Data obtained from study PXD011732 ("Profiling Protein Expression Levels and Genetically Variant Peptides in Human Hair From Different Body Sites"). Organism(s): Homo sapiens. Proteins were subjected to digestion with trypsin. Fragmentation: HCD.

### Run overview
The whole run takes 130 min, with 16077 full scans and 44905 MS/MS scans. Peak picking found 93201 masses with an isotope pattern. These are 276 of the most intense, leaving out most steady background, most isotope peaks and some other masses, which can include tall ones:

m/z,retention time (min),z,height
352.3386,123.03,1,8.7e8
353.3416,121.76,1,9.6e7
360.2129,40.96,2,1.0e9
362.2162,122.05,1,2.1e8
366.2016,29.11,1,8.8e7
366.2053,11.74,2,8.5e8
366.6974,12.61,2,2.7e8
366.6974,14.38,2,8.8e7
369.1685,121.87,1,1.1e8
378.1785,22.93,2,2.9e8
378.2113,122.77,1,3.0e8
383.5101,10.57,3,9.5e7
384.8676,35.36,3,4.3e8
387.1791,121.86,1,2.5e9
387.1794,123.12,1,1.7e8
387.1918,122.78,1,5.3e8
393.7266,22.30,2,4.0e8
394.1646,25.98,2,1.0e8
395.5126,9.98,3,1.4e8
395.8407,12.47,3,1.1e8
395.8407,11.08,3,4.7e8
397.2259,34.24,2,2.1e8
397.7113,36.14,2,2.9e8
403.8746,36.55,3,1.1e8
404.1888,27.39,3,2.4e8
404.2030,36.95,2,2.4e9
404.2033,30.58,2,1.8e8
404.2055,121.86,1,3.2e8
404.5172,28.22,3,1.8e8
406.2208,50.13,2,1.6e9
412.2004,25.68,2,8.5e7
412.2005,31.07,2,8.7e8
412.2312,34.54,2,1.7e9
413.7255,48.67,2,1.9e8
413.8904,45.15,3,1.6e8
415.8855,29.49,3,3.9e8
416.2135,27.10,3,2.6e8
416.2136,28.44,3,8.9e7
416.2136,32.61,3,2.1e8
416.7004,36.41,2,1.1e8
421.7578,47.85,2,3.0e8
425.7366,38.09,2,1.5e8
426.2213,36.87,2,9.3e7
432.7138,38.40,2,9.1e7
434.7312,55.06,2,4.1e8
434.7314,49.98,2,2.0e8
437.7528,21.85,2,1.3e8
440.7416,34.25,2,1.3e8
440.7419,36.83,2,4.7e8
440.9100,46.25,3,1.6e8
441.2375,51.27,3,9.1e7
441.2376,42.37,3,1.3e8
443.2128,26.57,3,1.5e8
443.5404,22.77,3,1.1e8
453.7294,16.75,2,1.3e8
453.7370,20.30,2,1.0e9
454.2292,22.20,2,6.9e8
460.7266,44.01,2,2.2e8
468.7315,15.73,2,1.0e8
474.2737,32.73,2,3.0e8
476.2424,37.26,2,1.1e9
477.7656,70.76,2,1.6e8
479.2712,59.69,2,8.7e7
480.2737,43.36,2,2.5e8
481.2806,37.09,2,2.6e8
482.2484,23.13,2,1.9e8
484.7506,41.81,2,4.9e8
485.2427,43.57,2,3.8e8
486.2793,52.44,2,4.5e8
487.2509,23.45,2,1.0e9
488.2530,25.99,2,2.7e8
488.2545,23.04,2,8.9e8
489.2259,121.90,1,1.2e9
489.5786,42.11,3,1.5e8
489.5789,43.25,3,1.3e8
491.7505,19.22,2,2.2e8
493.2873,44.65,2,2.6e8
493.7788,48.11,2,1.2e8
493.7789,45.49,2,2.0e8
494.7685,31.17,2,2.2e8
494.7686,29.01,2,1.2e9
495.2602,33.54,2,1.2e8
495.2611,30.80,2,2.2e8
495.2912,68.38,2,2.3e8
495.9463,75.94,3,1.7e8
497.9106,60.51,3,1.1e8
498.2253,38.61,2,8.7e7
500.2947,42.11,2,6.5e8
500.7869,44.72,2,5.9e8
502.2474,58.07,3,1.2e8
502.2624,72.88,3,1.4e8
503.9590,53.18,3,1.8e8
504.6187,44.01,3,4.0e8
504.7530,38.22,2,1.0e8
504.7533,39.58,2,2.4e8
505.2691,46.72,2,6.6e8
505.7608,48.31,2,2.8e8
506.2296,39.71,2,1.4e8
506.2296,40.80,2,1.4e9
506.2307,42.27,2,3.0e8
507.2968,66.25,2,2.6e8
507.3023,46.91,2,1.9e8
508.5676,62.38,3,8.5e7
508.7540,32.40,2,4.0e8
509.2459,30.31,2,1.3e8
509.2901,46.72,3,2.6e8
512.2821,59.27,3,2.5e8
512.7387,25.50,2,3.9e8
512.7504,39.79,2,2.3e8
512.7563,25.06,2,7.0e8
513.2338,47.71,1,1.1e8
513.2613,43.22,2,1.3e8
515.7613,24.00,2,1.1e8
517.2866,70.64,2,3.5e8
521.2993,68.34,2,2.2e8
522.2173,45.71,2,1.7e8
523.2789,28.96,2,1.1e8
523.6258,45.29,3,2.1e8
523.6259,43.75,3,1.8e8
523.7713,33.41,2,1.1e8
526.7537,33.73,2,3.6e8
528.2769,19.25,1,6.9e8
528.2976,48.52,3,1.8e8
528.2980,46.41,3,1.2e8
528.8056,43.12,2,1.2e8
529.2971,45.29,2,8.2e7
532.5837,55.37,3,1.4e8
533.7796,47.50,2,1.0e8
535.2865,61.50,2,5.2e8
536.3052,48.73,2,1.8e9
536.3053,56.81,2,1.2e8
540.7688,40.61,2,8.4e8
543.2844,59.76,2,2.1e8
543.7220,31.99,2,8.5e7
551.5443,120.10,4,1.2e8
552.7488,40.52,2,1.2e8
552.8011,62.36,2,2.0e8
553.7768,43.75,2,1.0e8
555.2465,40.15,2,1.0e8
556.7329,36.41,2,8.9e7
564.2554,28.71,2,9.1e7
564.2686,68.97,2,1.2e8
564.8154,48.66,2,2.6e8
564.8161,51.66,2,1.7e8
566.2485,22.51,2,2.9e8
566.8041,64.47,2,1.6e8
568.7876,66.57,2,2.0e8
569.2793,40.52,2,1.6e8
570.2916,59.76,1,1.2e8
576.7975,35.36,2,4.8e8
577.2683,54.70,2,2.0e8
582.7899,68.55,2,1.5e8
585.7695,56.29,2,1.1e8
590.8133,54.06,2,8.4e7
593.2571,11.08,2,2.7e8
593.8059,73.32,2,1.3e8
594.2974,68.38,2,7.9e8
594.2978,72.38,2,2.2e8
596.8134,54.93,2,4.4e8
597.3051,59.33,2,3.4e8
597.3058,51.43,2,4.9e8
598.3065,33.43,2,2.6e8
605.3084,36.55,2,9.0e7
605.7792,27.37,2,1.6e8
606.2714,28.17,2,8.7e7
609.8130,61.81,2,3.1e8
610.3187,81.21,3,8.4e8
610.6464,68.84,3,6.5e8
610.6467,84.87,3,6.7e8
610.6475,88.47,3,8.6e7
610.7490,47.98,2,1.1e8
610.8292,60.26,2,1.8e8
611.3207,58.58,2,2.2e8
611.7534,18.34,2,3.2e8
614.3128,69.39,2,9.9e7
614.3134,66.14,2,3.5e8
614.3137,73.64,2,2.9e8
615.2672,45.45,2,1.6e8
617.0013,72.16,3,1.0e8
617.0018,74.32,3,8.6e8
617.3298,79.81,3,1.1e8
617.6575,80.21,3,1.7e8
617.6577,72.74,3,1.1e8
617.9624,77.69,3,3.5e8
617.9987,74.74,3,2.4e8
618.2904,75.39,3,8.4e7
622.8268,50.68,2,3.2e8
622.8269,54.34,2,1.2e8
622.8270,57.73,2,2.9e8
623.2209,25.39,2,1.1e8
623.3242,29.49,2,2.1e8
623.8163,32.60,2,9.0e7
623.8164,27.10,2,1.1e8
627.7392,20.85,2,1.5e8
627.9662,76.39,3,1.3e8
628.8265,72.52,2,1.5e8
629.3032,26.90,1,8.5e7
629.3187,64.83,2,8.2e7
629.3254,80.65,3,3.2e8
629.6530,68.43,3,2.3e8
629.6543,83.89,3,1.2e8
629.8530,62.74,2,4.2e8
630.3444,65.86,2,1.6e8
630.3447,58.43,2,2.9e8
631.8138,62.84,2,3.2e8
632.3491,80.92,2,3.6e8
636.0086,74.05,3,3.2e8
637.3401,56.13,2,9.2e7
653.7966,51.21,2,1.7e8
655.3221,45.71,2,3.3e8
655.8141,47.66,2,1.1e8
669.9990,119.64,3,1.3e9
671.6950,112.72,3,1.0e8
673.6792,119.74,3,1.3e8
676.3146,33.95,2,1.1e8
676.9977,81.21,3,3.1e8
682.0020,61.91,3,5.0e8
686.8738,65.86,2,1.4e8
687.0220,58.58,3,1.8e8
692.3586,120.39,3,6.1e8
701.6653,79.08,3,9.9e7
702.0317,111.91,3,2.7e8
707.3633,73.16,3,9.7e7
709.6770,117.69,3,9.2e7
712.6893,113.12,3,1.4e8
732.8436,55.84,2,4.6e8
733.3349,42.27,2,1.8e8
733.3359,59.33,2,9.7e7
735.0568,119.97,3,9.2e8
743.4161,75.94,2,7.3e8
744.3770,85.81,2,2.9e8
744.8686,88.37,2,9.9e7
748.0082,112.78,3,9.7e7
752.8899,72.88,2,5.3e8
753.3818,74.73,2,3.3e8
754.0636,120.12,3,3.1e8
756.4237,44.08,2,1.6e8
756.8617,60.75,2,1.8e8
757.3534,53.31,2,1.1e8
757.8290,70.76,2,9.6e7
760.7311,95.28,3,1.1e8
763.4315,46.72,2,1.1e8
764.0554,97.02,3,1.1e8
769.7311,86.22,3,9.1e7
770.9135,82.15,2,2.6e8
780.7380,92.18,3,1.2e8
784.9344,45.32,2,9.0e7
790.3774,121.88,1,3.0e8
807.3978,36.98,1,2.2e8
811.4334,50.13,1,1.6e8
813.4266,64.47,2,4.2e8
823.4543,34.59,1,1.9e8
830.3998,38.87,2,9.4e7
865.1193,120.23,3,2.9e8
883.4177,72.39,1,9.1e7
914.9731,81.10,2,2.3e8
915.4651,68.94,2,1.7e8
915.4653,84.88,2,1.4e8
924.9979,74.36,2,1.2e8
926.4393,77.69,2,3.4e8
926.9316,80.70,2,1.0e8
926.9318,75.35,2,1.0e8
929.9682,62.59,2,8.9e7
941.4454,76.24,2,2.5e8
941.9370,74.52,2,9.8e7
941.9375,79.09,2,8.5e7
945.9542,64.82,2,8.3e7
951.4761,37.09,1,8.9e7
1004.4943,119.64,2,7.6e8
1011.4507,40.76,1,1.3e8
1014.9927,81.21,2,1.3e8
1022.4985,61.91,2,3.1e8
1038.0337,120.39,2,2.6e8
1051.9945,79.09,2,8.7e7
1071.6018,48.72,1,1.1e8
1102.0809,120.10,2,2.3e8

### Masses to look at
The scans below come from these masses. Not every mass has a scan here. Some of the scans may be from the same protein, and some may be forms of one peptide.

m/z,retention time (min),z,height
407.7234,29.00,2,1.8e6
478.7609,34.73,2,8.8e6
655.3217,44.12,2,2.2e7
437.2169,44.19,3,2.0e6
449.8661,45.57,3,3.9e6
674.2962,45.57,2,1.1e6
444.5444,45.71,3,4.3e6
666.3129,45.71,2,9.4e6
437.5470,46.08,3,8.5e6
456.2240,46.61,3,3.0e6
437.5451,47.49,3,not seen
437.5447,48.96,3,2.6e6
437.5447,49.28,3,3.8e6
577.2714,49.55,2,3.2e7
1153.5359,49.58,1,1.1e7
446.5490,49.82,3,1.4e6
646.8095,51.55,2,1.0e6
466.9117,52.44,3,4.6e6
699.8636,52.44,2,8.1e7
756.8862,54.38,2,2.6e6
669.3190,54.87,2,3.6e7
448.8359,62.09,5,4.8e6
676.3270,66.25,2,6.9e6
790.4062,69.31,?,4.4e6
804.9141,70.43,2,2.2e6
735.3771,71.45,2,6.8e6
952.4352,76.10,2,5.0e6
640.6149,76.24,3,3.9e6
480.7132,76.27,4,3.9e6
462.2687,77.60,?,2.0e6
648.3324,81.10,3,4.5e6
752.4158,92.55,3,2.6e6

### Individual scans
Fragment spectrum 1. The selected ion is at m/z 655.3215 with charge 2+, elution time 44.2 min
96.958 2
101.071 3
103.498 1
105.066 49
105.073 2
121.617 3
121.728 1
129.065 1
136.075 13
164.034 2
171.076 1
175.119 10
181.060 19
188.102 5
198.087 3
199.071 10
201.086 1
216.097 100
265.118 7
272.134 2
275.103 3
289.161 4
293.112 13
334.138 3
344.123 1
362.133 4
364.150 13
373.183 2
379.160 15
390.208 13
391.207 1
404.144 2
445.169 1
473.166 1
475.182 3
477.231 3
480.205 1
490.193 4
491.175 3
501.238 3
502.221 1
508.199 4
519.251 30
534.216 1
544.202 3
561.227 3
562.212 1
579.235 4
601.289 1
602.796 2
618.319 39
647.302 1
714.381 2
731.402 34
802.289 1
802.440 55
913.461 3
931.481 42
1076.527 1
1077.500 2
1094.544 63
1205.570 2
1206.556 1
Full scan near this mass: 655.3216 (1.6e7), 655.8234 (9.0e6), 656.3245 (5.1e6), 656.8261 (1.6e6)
Call: SQYEALVETNR [near certain, 99%]
Protein: Keratin, type I cuticular Ha1 (KRT31, Q15323) (or a close relative)
Matched peaks:
mz,ion
175.119,y1+
289.161,y2+
390.208,y3+
519.251,y4+
618.319,y5+
731.402,y6+
802.440,y7+
931.481,y8+
1094.544,y9+
216.097,b2+
379.160,b3+
508.199,b4+
579.235,b5+
272.134,y2-NH3+
373.183,y3-NH3+
501.238,y4-H2O+
502.221,y4-NH3+
601.289,y5-NH3+
714.381,y6-NH3+
1076.527,y9-H2O+
1205.570,y10-NH3+
602.796,y10-H2O++
198.087,b2-H2O+
199.071,b2-NH3+
362.133,b3-NH3+
490.193,b4-H2O+
491.175,b4-NH3+
561.227,b5-H2O+
562.212,b5-NH3+
188.102,a2+
480.205,a4+
201.086,internal-EA
265.118,internal-YE-CO
275.103,internal-YE-H2O
293.112,internal-YE
364.150,internal-YEA
477.231,internal-YEAL
101.071,imm. Q
136.075,imm. Y

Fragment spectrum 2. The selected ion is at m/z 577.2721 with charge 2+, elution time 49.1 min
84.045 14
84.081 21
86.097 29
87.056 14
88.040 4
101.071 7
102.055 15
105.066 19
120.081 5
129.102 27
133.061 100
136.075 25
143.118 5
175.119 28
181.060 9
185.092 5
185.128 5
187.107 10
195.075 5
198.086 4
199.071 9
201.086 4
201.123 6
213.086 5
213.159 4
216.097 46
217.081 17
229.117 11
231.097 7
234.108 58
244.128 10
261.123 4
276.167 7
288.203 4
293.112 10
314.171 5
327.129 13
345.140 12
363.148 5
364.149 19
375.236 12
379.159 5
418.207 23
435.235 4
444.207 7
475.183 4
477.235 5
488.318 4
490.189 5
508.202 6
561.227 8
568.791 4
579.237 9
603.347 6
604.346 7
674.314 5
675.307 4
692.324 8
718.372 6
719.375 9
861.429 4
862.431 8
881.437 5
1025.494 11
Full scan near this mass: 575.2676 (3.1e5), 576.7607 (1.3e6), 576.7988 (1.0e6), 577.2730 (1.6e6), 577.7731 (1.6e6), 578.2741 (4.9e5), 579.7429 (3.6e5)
Compared with scan 1, this peptide measures about 156.10 Da lighter. Shared peaks include scan 1's b2+, b3+, b4+ and b5+. Shifted by that mass: that scan's y2+ to 133.061 (y1+ here), y3+ to 234.108 (y2+ here), y4+ to 363.148 (y3+ here).
Call: SQYEALVETN [near certain, 99%]
Protein: Keratin, type I cuticular Ha1 (KRT31, Q15323) (or a close relative)
Matched peaks:
mz,ion
133.061,y1+
234.108,y2+
363.148,y3+
216.097,b2+
379.159,b3+
508.202,b4+
579.237,b5+
692.324,b6+
217.081,y2-NH3+
345.140,y3-H2O+
444.207,y4-H2O+
198.086,b2-H2O+
199.071,b2-NH3+
490.189,b4-H2O+
561.227,b5-H2O+
674.314,b6-H2O+
185.128,internal-AL
201.086,internal-EA
201.123,internal-VE-CO
213.086,internal-ET-H2O
213.159,internal-LV
229.117,internal-VE
231.097,internal-ET
293.112,internal-YE
314.171,internal-EAL
364.149,internal-YEA
477.235,internal-YEAL
84.045,imm. E-H2O
86.097,imm. L/I
87.056,imm. N
101.071,imm. Q
102.055,imm. E
136.075,imm. Y

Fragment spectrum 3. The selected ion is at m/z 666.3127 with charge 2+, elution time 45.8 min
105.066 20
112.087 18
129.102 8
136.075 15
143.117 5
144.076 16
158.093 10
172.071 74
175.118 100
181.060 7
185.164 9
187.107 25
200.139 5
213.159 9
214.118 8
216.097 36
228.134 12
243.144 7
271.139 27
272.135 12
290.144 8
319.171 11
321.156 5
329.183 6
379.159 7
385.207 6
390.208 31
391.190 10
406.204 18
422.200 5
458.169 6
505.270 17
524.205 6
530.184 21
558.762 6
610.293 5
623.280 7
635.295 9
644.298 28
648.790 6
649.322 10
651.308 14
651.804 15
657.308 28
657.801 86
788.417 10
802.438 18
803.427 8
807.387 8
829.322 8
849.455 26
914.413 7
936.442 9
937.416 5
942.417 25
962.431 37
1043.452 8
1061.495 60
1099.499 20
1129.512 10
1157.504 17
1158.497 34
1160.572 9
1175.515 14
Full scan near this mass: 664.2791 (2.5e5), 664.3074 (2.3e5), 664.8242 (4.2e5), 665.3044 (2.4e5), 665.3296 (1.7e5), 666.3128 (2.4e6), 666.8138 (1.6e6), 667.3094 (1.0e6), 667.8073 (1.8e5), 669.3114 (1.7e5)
Relative to scan 1, the neutral mass is about 21.98 Da heavier. The peaks in common include scan 1's b2+, b3+, y1+, y3+ and y7+. Moved by the same mass: scan 1's b4+ to 530.184.
Call: SQYEALVETNR, carrying a sodium ion in place of a proton (+21.982 Da) at an undetermined site [very likely, 90%]
Protein: Keratin, type I cuticular Ha1 (KRT31, Q15323) (or a close relative)
Matched peaks:
mz,ion
175.118,y1+
390.208,y3+
802.438,y7+
558.762,y9++
216.097,b2+
379.159,b3+
530.184,b4+
942.417,b8+
1157.504,b10+
158.093,y1-NH3+
272.135,y2-NH3+
936.442,y8-NH3+
1099.499,y9-NH3+
1129.512,a10+
657.308,parent-H2O++
657.801,parent-NH3++
112.087,imm. R-NH3
136.075,imm. Y

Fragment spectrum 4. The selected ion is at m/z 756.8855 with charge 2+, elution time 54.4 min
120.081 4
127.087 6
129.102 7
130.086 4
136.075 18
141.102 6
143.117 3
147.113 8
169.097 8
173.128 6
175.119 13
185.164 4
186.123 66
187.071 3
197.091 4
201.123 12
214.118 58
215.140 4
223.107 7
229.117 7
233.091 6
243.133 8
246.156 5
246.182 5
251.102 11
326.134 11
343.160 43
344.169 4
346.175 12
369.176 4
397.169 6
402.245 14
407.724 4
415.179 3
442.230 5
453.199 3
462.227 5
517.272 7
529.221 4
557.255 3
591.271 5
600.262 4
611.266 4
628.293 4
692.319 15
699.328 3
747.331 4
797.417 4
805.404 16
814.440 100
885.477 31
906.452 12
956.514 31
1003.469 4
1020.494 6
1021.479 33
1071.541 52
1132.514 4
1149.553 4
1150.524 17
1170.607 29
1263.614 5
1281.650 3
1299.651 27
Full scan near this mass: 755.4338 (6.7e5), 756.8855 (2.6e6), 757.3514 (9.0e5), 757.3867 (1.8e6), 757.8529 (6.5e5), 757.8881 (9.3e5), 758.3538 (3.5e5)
Call: NVEVDAAPTVDLNR [near certain, 99%]
Protein: Keratin, type I cuticular Ha1 (KRT31, Q15323) (or a close relative)
Matched peaks:
mz,ion
175.119,y1+
402.245,y3+
517.272,y4+
814.440,y7+
407.724,y7++
885.477,y8+
956.514,y9+
1071.541,y10+
1170.607,y11+
1299.651,y12+
214.118,b2+
343.160,b3+
442.230,b4+
557.255,b5+
628.293,b6+
699.328,b7+
797.417,y7-NH3+
1281.650,y12-H2O+
197.091,b2-NH3+
326.134,b3-NH3+
611.266,b6-NH3+
186.123,a2+
141.102,internal-AP-CO
169.097,internal-AP
173.128,internal-TV-CO
187.071,internal-DA
201.123,internal-TV
229.117,internal-VE
415.179,internal-EVDA

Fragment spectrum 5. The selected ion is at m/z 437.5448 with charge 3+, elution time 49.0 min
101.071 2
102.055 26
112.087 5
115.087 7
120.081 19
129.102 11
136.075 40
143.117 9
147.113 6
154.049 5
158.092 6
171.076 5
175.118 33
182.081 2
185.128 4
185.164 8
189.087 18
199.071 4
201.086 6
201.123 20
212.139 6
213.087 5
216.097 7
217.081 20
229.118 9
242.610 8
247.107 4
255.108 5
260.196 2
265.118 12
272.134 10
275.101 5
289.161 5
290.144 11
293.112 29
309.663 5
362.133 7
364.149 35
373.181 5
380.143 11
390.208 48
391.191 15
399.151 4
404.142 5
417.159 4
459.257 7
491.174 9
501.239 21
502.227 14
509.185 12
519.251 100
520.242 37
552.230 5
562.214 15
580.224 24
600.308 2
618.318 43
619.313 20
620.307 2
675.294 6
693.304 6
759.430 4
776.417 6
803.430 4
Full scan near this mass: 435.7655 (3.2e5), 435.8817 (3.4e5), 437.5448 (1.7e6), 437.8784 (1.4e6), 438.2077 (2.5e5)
Compared with scan 1, the neutral mass is about 0.98 Da heavier. Shared peaks include scan 1's y1+, y2+, y3+, y4+ and y5+. Shifted by that mass: that scan's b2+ to 217.081, b3+ to 380.143, b4+ to 509.185, b5+ to 580.224.
Call: SQ(deam)YEALVETNR [near certain, 98%]
Protein: Keratin, type I cuticular Ha1 (KRT31, Q15323) (or a close relative)
Matched peaks:
mz,ion
175.118,y1+
289.161,y2+
390.208,y3+
519.251,y4+
618.318,y5+
309.663,y5++
217.081,b2+
380.143,b3+
509.185,b4+
580.224,b5+
693.304,b6+
158.092,y1-NH3+
272.134,y2-NH3+
373.181,y3-NH3+
501.239,y4-H2O+
502.227,y4-NH3+
600.308,y5-H2O+
199.071,b2-H2O+
362.133,b3-H2O+
491.174,b4-H2O+
562.214,b5-H2O+
675.294,b6-H2O+
189.087,a2+
552.230,a5+
185.128,internal-AL
201.086,internal-EA
201.123,internal-VE-CO
216.097,internal-TN
229.118,internal-VE
265.118,internal-Q(deam)Y-CO
293.112,internal-Q(deam)Y
364.149,internal-YEA
102.055,imm. E
112.087,imm. R-NH3
136.075,imm. Y

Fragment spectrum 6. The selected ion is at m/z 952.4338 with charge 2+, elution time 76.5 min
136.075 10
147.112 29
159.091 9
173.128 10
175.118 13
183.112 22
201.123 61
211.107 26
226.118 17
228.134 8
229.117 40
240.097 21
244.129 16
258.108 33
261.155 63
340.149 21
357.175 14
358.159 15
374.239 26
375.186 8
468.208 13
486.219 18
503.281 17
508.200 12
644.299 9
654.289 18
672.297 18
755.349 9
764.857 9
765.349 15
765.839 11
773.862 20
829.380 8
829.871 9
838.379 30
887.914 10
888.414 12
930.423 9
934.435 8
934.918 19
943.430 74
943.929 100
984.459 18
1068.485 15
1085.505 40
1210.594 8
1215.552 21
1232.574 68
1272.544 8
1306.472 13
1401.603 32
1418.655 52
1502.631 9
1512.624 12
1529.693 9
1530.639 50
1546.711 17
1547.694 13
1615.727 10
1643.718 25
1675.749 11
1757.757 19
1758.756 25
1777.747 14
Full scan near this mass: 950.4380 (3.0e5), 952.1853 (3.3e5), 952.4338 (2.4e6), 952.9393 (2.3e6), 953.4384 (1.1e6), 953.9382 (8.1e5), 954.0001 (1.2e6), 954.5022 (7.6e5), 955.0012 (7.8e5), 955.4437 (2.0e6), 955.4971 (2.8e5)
Call: no confident match

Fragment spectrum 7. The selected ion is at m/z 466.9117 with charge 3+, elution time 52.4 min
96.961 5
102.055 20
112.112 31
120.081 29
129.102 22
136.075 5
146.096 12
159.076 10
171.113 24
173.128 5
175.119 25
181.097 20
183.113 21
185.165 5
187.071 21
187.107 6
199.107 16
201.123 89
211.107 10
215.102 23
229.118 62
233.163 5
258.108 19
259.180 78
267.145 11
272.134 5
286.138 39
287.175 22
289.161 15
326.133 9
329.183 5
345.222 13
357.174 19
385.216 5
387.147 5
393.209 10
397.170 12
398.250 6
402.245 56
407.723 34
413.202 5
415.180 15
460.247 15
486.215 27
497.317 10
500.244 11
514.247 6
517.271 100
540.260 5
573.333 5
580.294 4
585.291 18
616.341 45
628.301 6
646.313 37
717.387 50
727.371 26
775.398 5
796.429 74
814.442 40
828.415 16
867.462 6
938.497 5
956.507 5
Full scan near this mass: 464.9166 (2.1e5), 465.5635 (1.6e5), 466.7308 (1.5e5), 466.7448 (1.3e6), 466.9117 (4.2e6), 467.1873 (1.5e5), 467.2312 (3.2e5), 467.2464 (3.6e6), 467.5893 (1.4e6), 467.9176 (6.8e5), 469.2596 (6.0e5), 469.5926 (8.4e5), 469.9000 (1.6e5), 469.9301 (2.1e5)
Relative to scan 4, this peptide measures about 114.04 Da lighter. The peaks in common include scan 4's y1+, y3+, y4+, y7+, y7++ and y9+. Moved by the same mass: that scan's b3+ to 229.118 (b2+ here), b6+ to 514.247 (b5+ here), b7+ to 585.291 (b6+ here).
Call: VEVDAAPTVDLNR [near certain, 99%]
Protein: Keratin, type I cuticular Ha1 (KRT31, Q15323) (or a close relative)
Matched peaks:
mz,ion
175.119,y1+
289.161,y2+
402.245,y3+
517.271,y4+
616.341,y5+
717.387,y6+
814.442,y7+
407.723,y7++
956.507,y9+
229.118,b2+
514.247,b5+
585.291,b6+
272.134,y2-NH3+
385.216,y3-NH3+
500.244,y4-NH3+
796.429,y7-H2O+
867.462,y8-H2O+
938.497,y9-H2O+
211.107,b2-H2O+
201.123,a2+
159.076,internal-DA-CO
171.113,internal-PT-CO
181.097,internal-PT-H2O
187.071,internal-DA
187.107,internal-VD-CO
199.107,internal-PT
215.102,internal-VD
258.108,internal-DAA
286.138,internal-VDA
357.174,internal-VDAA
413.202,internal-PTVD
415.180,internal-EVDA
102.055,imm. E

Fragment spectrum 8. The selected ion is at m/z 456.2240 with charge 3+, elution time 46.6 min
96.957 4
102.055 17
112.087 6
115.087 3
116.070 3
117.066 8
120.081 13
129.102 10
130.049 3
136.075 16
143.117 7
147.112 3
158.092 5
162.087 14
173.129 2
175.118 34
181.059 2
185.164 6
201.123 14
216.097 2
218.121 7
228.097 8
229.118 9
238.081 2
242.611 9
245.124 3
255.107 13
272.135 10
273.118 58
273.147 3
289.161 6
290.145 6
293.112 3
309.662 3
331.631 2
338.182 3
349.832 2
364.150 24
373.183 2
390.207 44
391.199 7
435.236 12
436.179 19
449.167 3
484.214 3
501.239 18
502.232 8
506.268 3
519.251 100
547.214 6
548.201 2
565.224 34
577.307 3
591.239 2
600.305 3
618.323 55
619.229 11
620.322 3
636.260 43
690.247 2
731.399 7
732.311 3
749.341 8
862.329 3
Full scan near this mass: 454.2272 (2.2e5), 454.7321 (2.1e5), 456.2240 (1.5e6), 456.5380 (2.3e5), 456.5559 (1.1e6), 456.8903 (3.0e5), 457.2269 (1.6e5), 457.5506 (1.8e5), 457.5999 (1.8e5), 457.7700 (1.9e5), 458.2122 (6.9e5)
Relative to scan 1, this peptide measures about 57.02 Da heavier. The peaks in common include scan 1's y1+, y2+, y3+, y4+, y5+ and y6+. Moved by the same mass: that scan's b2+ to 273.118, b3+ to 436.179, b4+ to 565.224, b5+ to 636.260.
Call: (cam)-SQYEALVETNR [likely, 75%]
Protein: Keratin, type I cuticular Ha1 (KRT31, Q15323) (or a close relative), if the peptide is right
Matched peaks:
mz,ion
175.118,y1+
289.161,y2+
390.207,y3+
519.251,y4+
618.323,y5+
309.662,y5++
731.399,y6+
273.118,b2+
436.179,b3+
565.224,b4+
636.260,b5+
749.341,b6+
158.092,y1-NH3+
272.135,y2-NH3+
373.183,y3-NH3+
501.239,y4-H2O+
600.305,y5-H2O+
255.107,b2-H2O+
547.214,b4-H2O+
548.201,b4-NH3+
619.229,b5-NH3+
732.311,b6-NH3+
117.066,a1+
245.124,a2+
201.123,internal-VE-CO
216.097,internal-TN
229.118,internal-VE
293.112,internal-YE
364.150,internal-YEA
102.055,imm. E
112.087,imm. R-NH3
136.075,imm. Y

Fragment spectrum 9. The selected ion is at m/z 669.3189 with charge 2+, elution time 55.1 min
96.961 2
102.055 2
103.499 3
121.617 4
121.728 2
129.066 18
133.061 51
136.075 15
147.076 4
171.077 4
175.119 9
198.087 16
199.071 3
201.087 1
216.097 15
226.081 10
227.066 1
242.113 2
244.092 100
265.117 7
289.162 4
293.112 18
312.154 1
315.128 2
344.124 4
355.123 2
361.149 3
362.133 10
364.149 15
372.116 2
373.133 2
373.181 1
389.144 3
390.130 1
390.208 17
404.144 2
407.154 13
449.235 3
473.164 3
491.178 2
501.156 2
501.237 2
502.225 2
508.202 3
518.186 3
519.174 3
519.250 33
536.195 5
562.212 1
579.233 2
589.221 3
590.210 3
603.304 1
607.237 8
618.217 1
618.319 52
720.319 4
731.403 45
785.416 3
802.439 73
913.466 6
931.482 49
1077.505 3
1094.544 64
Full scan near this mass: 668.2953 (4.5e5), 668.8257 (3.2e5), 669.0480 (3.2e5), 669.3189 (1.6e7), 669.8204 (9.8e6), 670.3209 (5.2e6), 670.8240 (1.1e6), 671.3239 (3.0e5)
Compared with scan 1, the neutral mass is about 27.99 Da heavier. The peaks in common include scan 1's y2+, y3+, y4+, y5+, y6+, y7+, y8+ and y9+. Moved by the same mass: scan 1's b2+ to 244.092, b3+ to 407.154, b4+ to 536.195, b5+ to 607.237.
Call: S(fo)QYEALVETNR [likely, 75%]; else (fo)-SQYEALVETNR [long shot, 10%]
Protein: Keratin, type I cuticular Ha1 (KRT31, Q15323) (or a close relative)
Matched peaks (first sequence):
mz,ion
175.119,y1+
289.162,y2+
390.208,y3+
519.250,y4+
618.319,y5+
731.403,y6+
802.439,y7+
931.482,y8+
1094.544,y9+
244.092,b2+
407.154,b3+
536.195,b4+
607.237,b5+
720.319,b6+
373.181,y3-NH3+
501.237,y4-H2O+
502.225,y4-NH3+
785.416,y7-NH3+
913.466,y8-H2O+
226.081,b2-H2O+
227.066,b2-NH3+
389.144,b3-H2O+
390.130,b3-NH3+
518.186,b4-H2O+
519.174,b4-NH3+
589.221,b5-H2O+
590.210,b5-NH3+
216.097,a2+
508.202,a4+
201.087,internal-EA
265.117,internal-YE-CO
293.112,internal-YE
364.149,internal-YEA
102.055,imm. E
136.075,imm. Y

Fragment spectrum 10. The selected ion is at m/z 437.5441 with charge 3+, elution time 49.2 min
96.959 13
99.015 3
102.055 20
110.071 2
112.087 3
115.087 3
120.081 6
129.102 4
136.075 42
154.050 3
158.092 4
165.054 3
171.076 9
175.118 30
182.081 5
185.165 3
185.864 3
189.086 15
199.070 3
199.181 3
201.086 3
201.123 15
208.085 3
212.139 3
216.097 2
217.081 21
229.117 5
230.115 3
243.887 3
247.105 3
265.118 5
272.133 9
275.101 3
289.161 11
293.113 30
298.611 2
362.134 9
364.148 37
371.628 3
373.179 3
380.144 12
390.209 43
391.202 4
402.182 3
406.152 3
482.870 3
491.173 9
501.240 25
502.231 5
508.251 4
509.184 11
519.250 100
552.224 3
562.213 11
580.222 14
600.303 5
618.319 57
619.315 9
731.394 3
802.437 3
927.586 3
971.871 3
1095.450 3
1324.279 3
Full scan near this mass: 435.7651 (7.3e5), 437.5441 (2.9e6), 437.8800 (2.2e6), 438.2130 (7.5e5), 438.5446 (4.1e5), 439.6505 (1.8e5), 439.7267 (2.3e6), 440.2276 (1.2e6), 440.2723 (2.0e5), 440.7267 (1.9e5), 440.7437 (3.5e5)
The same precursor as scan 5 and at about the same time. Shared peaks include scan 5's b3+, b4+, b5+, y1+, y2+, y3+, y4+ and y5+.
Call: SQ(deam)YEALVETNR [near certain, 98%]
Protein: Keratin, type I cuticular Ha1 (KRT31, Q15323) (or a close relative)
Matched peaks:
mz,ion
175.118,y1+
289.161,y2+
390.209,y3+
519.250,y4+
618.319,y5+
802.437,y7+
217.081,b2+
380.144,b3+
509.184,b4+
580.222,b5+
158.092,y1-NH3+
272.133,y2-NH3+
373.179,y3-NH3+
501.240,y4-H2O+
600.303,y5-H2O+
199.070,b2-H2O+
362.134,b3-H2O+
491.173,b4-H2O+
562.213,b5-H2O+
189.086,a2+
552.224,a5+
201.086,internal-EA
201.123,internal-VE-CO
216.097,internal-TN
229.117,internal-VE
265.118,internal-Q(deam)Y-CO
293.113,internal-Q(deam)Y
364.148,internal-YEA
102.055,imm. E
112.087,imm. R-NH3
136.075,imm. Y

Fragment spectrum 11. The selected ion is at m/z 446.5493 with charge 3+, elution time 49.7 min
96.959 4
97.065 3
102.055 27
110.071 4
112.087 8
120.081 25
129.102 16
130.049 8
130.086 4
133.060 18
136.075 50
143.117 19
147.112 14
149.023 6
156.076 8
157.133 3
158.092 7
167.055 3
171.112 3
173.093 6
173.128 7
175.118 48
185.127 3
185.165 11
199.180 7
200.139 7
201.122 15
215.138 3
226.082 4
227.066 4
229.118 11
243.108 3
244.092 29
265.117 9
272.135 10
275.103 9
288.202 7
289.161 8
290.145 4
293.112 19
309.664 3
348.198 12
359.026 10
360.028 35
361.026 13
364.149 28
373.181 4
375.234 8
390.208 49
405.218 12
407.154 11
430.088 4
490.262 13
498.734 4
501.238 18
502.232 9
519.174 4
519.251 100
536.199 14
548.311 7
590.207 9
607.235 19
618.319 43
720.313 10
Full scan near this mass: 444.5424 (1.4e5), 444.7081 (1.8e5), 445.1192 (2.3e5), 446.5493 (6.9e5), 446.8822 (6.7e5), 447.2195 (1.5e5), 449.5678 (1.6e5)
Relative to scan 1, the neutral mass is about 28.00 Da heavier. Shared peaks include scan 1's y1+, y2+, y3+, y4+ and y5+. Moved by the same mass: that scan's b2+ to 244.092, b3+ to 407.154, b4+ to 536.199, b5+ to 607.235.
Call: (fo)-SQYEALVETNR [likely, 65%]; else S(fo)QYEALVETNR [long shot, 20%]
Protein: Keratin, type I cuticular Ha1 (KRT31, Q15323) (or a close relative)
Matched peaks (first sequence):
mz,ion
175.118,y1+
289.161,y2+
390.208,y3+
519.251,y4+
618.319,y5+
309.664,y5++
244.092,b2+
407.154,b3+
536.199,b4+
607.235,b5+
720.313,b6+
158.092,y1-NH3+
272.135,y2-NH3+
373.181,y3-NH3+
501.238,y4-H2O+
226.082,b2-H2O+
227.066,b2-NH3+
519.174,b4-NH3+
590.207,b5-NH3+
157.133,internal-AL-CO
185.127,internal-AL
201.122,internal-VE-CO
229.118,internal-VE
265.117,internal-YE-CO
275.103,internal-YE-H2O
293.112,internal-YE
364.149,internal-YEA
102.055,imm. E
112.087,imm. R-NH3
136.075,imm. Y

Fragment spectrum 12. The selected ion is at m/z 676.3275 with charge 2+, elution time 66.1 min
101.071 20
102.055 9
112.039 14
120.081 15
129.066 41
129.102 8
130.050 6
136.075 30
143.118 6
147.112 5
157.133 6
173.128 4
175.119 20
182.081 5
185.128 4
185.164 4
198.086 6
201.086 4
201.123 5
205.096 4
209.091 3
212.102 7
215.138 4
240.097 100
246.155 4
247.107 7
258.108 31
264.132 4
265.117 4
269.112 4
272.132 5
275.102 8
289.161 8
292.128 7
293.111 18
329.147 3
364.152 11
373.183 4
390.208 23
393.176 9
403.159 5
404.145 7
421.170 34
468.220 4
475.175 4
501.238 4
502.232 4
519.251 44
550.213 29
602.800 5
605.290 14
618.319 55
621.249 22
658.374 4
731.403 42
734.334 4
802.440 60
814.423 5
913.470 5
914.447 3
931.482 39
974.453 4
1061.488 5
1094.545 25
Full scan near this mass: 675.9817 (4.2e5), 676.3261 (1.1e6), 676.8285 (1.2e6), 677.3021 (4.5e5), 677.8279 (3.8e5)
Relative to scan 1, the neutral mass is about 42.01 Da heavier. Recurring here: that scan's y2+, y3+, y4+, y5+, y6+, y7+, y8+ and y9+. Moved by the same mass: that scan's b2+ to 258.108, b3+ to 421.170, b4+ to 550.213, b5+ to 621.249.
Call: (ac)-SQYEALVETNR [very likely, 90%]
Protein: Keratin, type I cuticular Ha1 (KRT31, Q15323) (or a close relative)
Matched peaks:
mz,ion
175.119,y1+
289.161,y2+
390.208,y3+
519.251,y4+
618.319,y5+
731.403,y6+
802.440,y7+
931.482,y8+
1094.545,y9+
130.050,b1+
258.108,b2+
421.170,b3+
550.213,b4+
621.249,b5+
734.334,b6+
272.132,y2-NH3+
373.183,y3-NH3+
501.238,y4-H2O+
913.470,y8-H2O+
914.447,y8-NH3+
602.800,y10-H2O++
240.097,b2-H2O+
403.159,b3-H2O+
404.145,b3-NH3+
102.055,a1+
393.176,a3+
157.133,internal-AL-CO
185.128,internal-AL
201.086,internal-EA
264.132,internal-QY-CO
265.117,internal-YE-CO
275.102,internal-YE-H2O
292.128,internal-QY
293.111,internal-YE
364.152,internal-YEA
101.071,imm. Q
136.075,imm. Y

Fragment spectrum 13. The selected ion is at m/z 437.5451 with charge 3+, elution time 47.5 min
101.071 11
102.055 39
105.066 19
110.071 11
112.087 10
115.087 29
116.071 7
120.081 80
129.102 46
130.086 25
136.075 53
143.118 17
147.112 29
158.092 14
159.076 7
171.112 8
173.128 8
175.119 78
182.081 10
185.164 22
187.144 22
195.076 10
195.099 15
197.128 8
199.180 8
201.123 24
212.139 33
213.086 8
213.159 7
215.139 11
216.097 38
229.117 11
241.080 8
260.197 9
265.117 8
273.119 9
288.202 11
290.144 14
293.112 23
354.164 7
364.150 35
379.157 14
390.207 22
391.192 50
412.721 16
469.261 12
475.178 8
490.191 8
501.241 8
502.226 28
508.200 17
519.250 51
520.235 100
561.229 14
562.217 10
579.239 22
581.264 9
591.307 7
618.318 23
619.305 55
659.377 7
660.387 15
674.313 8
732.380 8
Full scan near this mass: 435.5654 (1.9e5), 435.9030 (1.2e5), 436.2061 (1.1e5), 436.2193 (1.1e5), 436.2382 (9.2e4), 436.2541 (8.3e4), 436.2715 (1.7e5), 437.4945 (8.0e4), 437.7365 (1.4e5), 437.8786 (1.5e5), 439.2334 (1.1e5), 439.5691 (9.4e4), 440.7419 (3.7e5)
Relative to scan 1, this peptide measures about 0.99 Da heavier. Shared peaks include that scan's b2+, b3+, b4+, b5+ and y1+. Moved by the same mass: scan 1's y2+ to 290.144, y3+ to 391.192, y4+ to 520.235, y5+ to 619.305, y6+ to 732.380.
Call: SQYEALVETN(deam)R [near certain, 99%]
Protein: Keratin, type I cuticular Ha1 (KRT31, Q15323) (or a close relative)
Matched peaks:
mz,ion
175.119,y1+
290.144,y2+
391.192,y3+
520.235,y4+
619.305,y5+
732.380,y6+
216.097,b2+
379.157,b3+
508.200,b4+
579.239,b5+
158.092,y1-NH3+
273.119,y2-NH3+
502.226,y4-H2O+
490.191,b4-H2O+
561.229,b5-H2O+
562.217,b5-NH3+
674.313,b6-H2O+
364.150,internal-YEA
101.071,imm. Q
102.055,imm. E
112.087,imm. R-NH3
136.075,imm. Y

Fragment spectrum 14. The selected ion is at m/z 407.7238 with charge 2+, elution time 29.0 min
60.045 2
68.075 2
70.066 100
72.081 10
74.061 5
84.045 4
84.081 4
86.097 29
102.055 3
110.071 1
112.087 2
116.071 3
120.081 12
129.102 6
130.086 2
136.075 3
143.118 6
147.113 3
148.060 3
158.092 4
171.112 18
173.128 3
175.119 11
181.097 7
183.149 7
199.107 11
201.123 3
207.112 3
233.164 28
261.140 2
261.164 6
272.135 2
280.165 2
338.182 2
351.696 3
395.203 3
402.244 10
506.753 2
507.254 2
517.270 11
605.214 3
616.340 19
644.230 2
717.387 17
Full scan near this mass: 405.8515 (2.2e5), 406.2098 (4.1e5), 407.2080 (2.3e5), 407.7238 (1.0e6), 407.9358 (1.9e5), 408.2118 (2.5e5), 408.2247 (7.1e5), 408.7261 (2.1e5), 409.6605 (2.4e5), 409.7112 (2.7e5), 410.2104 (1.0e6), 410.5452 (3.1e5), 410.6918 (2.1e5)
Compared with scan 7, the neutral mass is about 584.28 Da lighter. The peaks in common include that scan's y1+, y3+, y4+, y5+ and y6+.
Call: PTVDLNR [near certain, 99%]
Protein: Keratin, type I cuticular Ha1 (KRT31, Q15323) (or a close relative)
Matched peaks:
mz,ion
175.119,y1+
402.244,y3+
517.270,y4+
616.340,y5+
717.387,y6+
199.107,b2+
158.092,y1-NH3+
272.135,y2-NH3+
181.097,b2-H2O+
280.165,b3-H2O+
171.112,a2+
173.128,internal-TV-CO
201.123,internal-TV
70.066,imm. P
72.081,imm. V
74.061,imm. T
86.097,imm. L/I
112.087,imm. R-NH3

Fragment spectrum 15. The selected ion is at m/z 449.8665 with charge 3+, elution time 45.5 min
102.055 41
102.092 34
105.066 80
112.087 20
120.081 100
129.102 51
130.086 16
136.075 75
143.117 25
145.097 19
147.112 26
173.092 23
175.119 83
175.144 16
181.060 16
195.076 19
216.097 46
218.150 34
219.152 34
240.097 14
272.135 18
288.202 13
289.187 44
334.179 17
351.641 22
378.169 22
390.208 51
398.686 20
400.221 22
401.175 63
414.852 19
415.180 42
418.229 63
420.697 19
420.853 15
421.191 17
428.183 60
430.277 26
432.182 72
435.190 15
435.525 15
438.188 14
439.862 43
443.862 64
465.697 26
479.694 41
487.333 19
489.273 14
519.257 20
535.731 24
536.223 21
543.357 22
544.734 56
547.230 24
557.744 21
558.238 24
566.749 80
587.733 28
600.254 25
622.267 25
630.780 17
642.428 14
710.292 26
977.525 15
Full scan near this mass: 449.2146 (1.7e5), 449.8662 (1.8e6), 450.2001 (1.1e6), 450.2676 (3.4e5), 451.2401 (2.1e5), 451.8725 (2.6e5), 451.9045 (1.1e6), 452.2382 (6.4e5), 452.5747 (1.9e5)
Compared with scan 1, the neutral mass is about 37.95 Da heavier. The peaks in common include scan 1's b2+, y1+ and y3+.
Call: SQYEALVETNR plus a calcium ion in place of two protons (+37.947 Da), site not determined [very likely, 90%]
Protein: Keratin, type I cuticular Ha1 (KRT31, Q15323) (or a close relative)
Matched peaks:
mz,ion
175.119,y1+
390.208,y3+
566.749,y9++
378.169,y9+++
630.780,y10++
420.853,y10+++
216.097,b2+
272.135,y2-NH3+
557.744,y9-H2O++
558.238,y9-NH3++
622.267,y10-NH3++
443.862,parent-H2O+++
102.055,imm. E
112.087,imm. R-NH3
136.075,imm. Y
421.191,y10+++ iso1

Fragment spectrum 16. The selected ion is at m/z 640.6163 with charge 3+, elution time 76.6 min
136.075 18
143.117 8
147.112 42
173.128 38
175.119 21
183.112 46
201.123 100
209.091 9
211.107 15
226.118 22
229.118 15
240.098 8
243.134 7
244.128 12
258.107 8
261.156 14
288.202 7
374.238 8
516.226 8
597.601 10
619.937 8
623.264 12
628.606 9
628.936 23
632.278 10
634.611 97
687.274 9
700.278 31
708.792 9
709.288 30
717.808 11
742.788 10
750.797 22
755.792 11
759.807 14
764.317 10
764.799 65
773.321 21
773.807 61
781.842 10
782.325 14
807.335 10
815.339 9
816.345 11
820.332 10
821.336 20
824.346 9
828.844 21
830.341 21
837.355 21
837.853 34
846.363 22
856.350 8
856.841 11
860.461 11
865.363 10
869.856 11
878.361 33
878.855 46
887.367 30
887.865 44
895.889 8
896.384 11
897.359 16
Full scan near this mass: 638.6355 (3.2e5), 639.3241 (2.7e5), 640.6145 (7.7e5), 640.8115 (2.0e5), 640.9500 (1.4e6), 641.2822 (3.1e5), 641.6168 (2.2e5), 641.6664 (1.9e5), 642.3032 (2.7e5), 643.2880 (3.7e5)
Call: EVEQWFTTQTEELNK + a calcium ion in place of two protons (+37.947 Da) (site open) [very likely, 90%]
Protein: Keratin, type I cuticular Ha1 (KRT31, Q15323) (or a close relative)
Matched peaks:
mz,ion
147.112,y1+
261.156,y2+
374.238,y3+
717.808,y11++
781.842,y12++
846.363,y13++
895.889,y14++
597.601,y14+++
229.118,b2+
244.128,y2-NH3+
773.321,y12-NH3++
837.355,y13-H2O++
837.853,y13-NH3++
211.107,b2-H2O+
201.123,a2+
634.611,parent-H2O+++
896.384,y14++ iso1

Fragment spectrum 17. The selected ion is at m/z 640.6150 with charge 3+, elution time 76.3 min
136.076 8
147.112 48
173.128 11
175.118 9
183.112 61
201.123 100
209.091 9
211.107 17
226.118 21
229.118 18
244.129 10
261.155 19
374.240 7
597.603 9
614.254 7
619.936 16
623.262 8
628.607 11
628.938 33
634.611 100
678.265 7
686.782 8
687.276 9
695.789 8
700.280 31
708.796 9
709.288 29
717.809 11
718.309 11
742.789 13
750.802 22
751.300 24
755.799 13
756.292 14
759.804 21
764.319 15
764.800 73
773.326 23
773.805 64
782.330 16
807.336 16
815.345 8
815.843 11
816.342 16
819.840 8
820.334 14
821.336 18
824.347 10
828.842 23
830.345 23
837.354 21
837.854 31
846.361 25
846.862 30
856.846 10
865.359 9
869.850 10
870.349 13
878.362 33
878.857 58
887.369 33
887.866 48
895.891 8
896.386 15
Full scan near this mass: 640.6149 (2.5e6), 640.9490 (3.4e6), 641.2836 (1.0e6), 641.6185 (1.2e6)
Call: EVEQWFTTQTEELNK, carrying a calcium ion in place of two protons (+37.947 Da) at an undetermined site [long shot, 35%]
Protein: Keratin, type I cuticular Ha1 (KRT31, Q15323) (or a close relative), if the peptide is right
Matched peaks:
mz,ion
147.112,y1+
261.155,y2+
374.240,y3+
717.809,y11++
846.361,y13++
895.891,y14++
597.603,y14+++
229.118,b2+
244.129,y2-NH3+
773.326,y12-NH3++
837.354,y13-H2O++
837.854,y13-NH3++
211.107,b2-H2O+
201.123,a2+
634.611,parent-H2O+++
718.309,y11++ iso1
846.862,y13++ iso1
896.386,y14++ iso1

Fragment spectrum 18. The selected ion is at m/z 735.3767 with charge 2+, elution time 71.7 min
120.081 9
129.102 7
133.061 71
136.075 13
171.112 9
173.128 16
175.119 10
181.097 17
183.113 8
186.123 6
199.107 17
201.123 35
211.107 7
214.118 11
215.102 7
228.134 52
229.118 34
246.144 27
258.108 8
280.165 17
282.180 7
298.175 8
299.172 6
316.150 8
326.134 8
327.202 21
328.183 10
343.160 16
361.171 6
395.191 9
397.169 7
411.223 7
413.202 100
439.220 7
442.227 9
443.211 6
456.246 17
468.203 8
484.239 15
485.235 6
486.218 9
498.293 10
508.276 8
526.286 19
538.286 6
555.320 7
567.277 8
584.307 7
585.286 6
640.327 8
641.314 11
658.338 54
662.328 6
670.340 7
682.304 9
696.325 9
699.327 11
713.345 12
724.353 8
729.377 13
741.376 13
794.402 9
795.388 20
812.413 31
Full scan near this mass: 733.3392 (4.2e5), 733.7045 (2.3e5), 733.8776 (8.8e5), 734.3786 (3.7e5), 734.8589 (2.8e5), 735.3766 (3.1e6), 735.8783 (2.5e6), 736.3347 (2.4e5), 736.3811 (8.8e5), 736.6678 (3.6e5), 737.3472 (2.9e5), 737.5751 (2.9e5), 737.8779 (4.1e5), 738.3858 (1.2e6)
Call: LNVEVDAAPTVDLN [near certain, 99%]
Protein: Keratin, type I cuticular Ha1 (KRT31, Q15323) (or a close relative)
Matched peaks:
mz,ion
133.061,y1+
246.144,y2+
361.171,y3+
658.338,y6+
729.377,y7+
228.134,b2+
327.202,b3+
456.246,b4+
670.340,b6+
741.376,b7+
812.413,b8+
229.118,y2-NH3+
343.160,y3-H2O+
442.227,y4-H2O+
443.211,y4-NH3+
640.327,y6-H2O+
641.314,y6-NH3+
211.107,b2-NH3+
439.220,b4-NH3+
538.286,b5-NH3+
724.353,b7-NH3+
794.402,b8-H2O+
795.388,b8-NH3+
171.112,internal-PT-CO
173.128,internal-TV-CO
181.097,internal-PT-H2O
183.113,internal-TV-H2O
186.123,internal-NV-CO
199.107,internal-PT
201.123,internal-TV
214.118,internal-NV
215.102,internal-VD
258.108,internal-DAA
280.165,internal-PTV-H2O
298.175,internal-PTV
316.150,internal-TVD
328.183,internal-VEV
413.202,internal-PTVD
526.286,internal-PTVDL

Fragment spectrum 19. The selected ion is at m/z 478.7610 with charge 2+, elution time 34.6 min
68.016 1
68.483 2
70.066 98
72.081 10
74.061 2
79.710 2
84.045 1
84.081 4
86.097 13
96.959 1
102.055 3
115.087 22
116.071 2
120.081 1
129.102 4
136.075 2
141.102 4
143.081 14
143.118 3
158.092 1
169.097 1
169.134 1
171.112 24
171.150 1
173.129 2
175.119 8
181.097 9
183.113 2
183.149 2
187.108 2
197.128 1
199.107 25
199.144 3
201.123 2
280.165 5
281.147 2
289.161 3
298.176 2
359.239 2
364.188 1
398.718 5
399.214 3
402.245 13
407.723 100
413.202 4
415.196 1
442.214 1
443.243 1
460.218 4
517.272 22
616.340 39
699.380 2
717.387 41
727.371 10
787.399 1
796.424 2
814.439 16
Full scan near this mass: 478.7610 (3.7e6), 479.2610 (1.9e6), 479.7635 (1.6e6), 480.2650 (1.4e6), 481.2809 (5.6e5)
Against scan 14, this peptide measures about 142.07 Da heavier. The peaks in common include scan 14's y1+, y3+, y4+, y5+ and y6+.
Call: AAPTVDLNR [near certain, 99%]
Protein: Keratin, type I cuticular Ha1 (KRT31, Q15323) (or a close relative)
Matched peaks:
mz,ion
175.119,y1+
289.161,y2+
402.245,y3+
517.272,y4+
616.340,y5+
717.387,y6+
814.439,y7+
407.723,y7++
443.243,y8++
143.081,b2+
158.092,y1-NH3+
699.380,y6-H2O+
796.424,y7-H2O+
398.718,y7-H2O++
399.214,y7-NH3++
115.087,a2+
141.102,internal-AP-CO
169.097,internal-AP
171.112,internal-PT-CO
173.129,internal-TV-CO
181.097,internal-PT-H2O
183.113,internal-TV-H2O
199.107,internal-PT
201.123,internal-TV
280.165,internal-PTV-H2O
298.176,internal-PTV
413.202,internal-PTVD
70.066,imm. P
72.081,imm. V
74.061,imm. T
86.097,imm. L/I

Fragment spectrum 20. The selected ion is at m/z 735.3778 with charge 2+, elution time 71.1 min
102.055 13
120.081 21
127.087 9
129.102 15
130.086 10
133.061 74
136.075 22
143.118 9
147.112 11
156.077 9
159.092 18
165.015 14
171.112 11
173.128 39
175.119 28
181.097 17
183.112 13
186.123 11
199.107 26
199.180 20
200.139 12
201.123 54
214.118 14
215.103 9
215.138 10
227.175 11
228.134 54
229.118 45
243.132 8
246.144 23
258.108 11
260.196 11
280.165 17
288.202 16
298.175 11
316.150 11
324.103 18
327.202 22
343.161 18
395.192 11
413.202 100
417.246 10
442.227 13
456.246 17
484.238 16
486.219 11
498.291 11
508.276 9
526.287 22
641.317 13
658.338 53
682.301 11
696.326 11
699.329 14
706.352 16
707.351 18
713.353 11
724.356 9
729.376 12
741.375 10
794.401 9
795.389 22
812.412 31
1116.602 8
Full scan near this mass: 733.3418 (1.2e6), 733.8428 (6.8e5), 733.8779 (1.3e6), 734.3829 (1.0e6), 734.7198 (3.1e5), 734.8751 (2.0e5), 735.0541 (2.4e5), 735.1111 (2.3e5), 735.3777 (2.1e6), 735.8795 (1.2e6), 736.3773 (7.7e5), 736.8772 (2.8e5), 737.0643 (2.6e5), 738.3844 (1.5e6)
Same precursor as scan 18. Shared peaks include that scan's b3+, b4+, b7+, b8+, y1+, y2+, y6+ and y7+.
Call: LNVEVDAAPTVDLN [near certain, 99%]
Protein: Keratin, type I cuticular Ha1 (KRT31, Q15323) (or a close relative)
Matched peaks:
mz,ion
133.061,y1+
246.144,y2+
658.338,y6+
729.376,y7+
228.134,b2+
327.202,b3+
456.246,b4+
741.375,b7+
812.412,b8+
229.118,y2-NH3+
343.161,y3-H2O+
442.227,y4-H2O+
641.317,y6-NH3+
724.356,b7-NH3+
794.401,b8-H2O+
795.389,b8-NH3+
200.139,a2+
258.108,internal-DAA
280.165,internal-PTV-H2O
298.175,internal-PTV
316.150,internal-TVD
413.202,internal-PTVD
526.287,internal-PTVDL
102.055,imm. E

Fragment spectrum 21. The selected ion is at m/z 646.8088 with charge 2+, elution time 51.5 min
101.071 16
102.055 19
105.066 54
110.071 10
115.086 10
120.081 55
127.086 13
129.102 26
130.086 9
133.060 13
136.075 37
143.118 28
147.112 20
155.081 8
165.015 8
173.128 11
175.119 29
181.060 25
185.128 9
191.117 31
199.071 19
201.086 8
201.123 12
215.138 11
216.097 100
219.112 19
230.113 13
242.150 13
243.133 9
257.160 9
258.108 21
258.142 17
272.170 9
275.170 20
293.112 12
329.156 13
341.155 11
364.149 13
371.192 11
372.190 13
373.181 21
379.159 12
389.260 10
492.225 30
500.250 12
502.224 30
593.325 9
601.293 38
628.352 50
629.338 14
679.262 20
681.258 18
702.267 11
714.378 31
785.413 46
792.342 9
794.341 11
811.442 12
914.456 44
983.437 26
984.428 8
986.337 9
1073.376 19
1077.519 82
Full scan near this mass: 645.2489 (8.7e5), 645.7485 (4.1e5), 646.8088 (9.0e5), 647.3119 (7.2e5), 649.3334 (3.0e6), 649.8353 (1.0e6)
Against scan 1, this peptide measures about 17.03 Da lighter. Recurring here: that scan's b2+, b3+ and y1+. Moved by the same mass: scan 1's y3+ to 373.181, y4+ to 502.224, y5+ to 601.293, y6+ to 714.378, y7+ to 785.413.
Call: SQYEALVETN(-nh3)R [likely, 75%]
Protein: Keratin, type I cuticular Ha1 (KRT31, Q15323) (or a close relative), if the peptide is right
Matched peaks:
mz,ion
175.119,y1+
373.181,y3+
502.224,y4+
601.293,y5+
714.378,y6+
785.413,y7+
914.456,y8+
1077.519,y9+
216.097,b2+
379.159,b3+
199.071,b2-NH3+
364.149,internal-YEA
101.071,imm. Q
102.055,imm. E
136.075,imm. Y

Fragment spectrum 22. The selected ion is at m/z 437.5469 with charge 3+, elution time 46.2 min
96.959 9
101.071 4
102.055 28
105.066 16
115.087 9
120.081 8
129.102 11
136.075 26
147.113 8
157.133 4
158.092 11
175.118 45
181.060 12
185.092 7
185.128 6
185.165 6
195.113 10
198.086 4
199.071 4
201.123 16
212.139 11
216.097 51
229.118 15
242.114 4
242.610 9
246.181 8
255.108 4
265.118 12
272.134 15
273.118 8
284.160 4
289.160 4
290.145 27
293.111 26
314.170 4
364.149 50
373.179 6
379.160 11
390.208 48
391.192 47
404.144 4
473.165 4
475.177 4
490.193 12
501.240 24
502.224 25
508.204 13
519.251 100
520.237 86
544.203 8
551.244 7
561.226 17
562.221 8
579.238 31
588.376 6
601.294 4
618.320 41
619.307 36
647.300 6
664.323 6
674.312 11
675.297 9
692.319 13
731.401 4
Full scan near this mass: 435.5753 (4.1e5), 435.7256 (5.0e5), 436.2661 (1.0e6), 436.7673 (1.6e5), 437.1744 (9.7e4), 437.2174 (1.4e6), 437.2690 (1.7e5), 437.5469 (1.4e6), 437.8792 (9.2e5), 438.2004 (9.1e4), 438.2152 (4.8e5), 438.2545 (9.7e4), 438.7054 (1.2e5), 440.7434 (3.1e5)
Call: SQYEALVETNR via the M+1 peak [toss-up, 60%]; else SQYEALVETN(deam)R [long shot, 30%]
Protein: Keratin, type I cuticular Ha1 (KRT31, Q15323) (or a close relative)
Matched peaks (first sequence):
mz,ion
175.118,y1+
289.160,y2+
390.208,y3+
519.251,y4+
618.320,y5+
731.401,y6+
216.097,b2+
379.160,b3+
508.204,b4+
579.238,b5+
692.319,b6+
158.092,y1-NH3+
272.134,y2-NH3+
373.179,y3-NH3+
501.240,y4-H2O+
502.224,y4-NH3+
601.294,y5-NH3+
198.086,b2-H2O+
199.071,b2-NH3+
490.193,b4-H2O+
561.226,b5-H2O+
674.312,b6-H2O+
675.297,b6-NH3+
551.244,a5+
664.323,a6+
157.133,internal-AL-CO
185.128,internal-AL
201.123,internal-VE-CO
229.118,internal-VE
265.118,internal-YE-CO
293.111,internal-YE
314.170,internal-EAL
364.149,internal-YEA
101.071,imm. Q
102.055,imm. E
136.075,imm. Y

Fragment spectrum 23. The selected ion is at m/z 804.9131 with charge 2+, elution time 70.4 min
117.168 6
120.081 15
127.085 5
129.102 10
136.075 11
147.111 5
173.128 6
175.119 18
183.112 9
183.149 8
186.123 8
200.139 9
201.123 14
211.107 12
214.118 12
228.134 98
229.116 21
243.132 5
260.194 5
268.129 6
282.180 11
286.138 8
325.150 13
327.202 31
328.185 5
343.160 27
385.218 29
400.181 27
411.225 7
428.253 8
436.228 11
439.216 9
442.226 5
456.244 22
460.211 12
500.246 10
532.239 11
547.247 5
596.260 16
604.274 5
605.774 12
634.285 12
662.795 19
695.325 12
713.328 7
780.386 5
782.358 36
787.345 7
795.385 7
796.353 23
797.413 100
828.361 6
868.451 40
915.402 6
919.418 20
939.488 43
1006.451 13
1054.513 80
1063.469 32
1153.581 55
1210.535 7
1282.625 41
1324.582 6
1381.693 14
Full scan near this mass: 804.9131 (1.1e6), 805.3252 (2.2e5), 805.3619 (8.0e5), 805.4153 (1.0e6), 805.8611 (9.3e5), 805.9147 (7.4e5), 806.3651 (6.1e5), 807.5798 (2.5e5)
Compared with scan 20, the neutral mass is about 139.07 Da heavier. Recurring here: that scan's b2+, b3+ and b4+. Moved by the same mass: that scan's y2+ to 385.218 (y3+ here), y6+ to 797.413 (y7+ here), y7+ to 868.451 (y8+ here).
Call: LNVEVDAAPTVDLN(-nh3)R [likely, 75%]
Protein: Keratin, type I cuticular Ha1 (KRT31, Q15323) (or a close relative), if the peptide is right
Matched peaks:
mz,ion
175.119,y1+
385.218,y3+
500.246,y4+
797.413,y7+
868.451,y8+
939.488,y9+
1054.513,y10+
1153.581,y11+
1282.625,y12+
1381.693,y13+
228.134,b2+
327.202,b3+
456.244,b4+
780.386,y7-NH3+
211.107,b2-NH3+
439.216,b4-NH3+
795.385,b8-NH3+
200.139,a2+
428.253,a4+
173.128,internal-TV-CO
183.112,internal-TV-H2O
186.123,internal-NV-CO
201.123,internal-TV
214.118,internal-NV
229.116,internal-VE
286.138,internal-VDA
325.150,internal-NVE-H2O
328.185,internal-VEV
343.160,internal-NVE
442.226,internal-NVEV

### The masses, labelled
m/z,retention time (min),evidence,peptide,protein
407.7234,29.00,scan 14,PTVDLNR,KRT31 (or a close relative)
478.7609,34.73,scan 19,AAPTVDLNR,KRT31 (or a close relative)
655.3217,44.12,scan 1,SQYEALVETNR,KRT31 (or a close relative)
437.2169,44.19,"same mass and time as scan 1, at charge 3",SQYEALVETNR,KRT31 (or a close relative)
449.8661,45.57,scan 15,SQYEALVETNR with a calcium ion in place of two protons (+37.947 Da) (unlocalised),KRT31 (or a close relative)
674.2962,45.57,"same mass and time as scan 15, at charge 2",SQYEALVETNR + a calcium ion in place of two protons (+37.947 Da) (site open),KRT31 (or a close relative)
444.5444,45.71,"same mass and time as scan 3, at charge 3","SQYEALVETNR, carrying a sodium ion in place of a proton (+21.982 Da) at an undetermined site",KRT31 (or a close relative)
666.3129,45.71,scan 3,SQYEALVETNR with a sodium ion in place of a proton (+21.982 Da) (unlocalised),KRT31 (or a close relative)
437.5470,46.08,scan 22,SQYEALVETNR via the M+1 peak (uncertain),KRT31 (or a close relative)
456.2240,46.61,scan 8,(cam)-SQYEALVETNR (uncertain),"KRT31 (or a close relative), if the peptide is right"
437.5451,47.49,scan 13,SQYEALVETN(deam)R,KRT31 (or a close relative)
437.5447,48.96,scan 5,SQ(deam)YEALVETNR,KRT31 (or a close relative)
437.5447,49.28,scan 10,SQ(deam)YEALVETNR,KRT31 (or a close relative)
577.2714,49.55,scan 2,SQYEALVETN,KRT31 (or a close relative)
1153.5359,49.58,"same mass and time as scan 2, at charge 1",SQYEALVETN,KRT31 (or a close relative)
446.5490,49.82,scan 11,(fo)-SQYEALVETNR (site uncertain),KRT31 (or a close relative)
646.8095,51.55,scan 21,SQYEALVETN(-nh3)R (uncertain),"KRT31 (or a close relative), if the peptide is right"
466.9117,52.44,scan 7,VEVDAAPTVDLNR,KRT31 (or a close relative)
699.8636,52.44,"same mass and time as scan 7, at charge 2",VEVDAAPTVDLNR,KRT31 (or a close relative)
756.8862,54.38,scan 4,NVEVDAAPTVDLNR,KRT31 (or a close relative)
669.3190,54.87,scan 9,S(fo)QYEALVETNR (site uncertain),KRT31 (or a close relative)
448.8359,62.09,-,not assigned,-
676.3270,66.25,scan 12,(ac)-SQYEALVETNR,KRT31 (or a close relative)
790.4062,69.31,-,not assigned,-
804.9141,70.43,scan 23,LNVEVDAAPTVDLN(-nh3)R (uncertain),"KRT31 (or a close relative), if the peptide is right"
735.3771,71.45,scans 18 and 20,LNVEVDAAPTVDLN,KRT31 (or a close relative)
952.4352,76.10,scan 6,not assigned,-
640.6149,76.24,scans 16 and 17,"EVEQWFTTQTEELNK and a calcium ion in place of two protons (+37.947 Da), position not fixed by the fragments",KRT31 (or a close relative)
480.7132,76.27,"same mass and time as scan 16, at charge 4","EVEQWFTTQTEELNK, carrying a calcium ion in place of two protons (+37.947 Da) at an undetermined site",KRT31 (or a close relative)
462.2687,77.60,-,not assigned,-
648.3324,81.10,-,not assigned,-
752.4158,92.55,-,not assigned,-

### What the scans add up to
- Scans 1, 2, 3, 4, 5, 7, 9, 10, 11, 12, 13, 14, 15, 16, 18, 19, 20 and 22: 8 peptides of Keratin, type I cuticular Ha1 (KRT31, Q15323). These scans cover residues 209-223, 230-240 and 242-256 of its 416 residues. 3 of the peptides could also come from a close relative. Scans 8, 17, 21 and 23 may belong here too.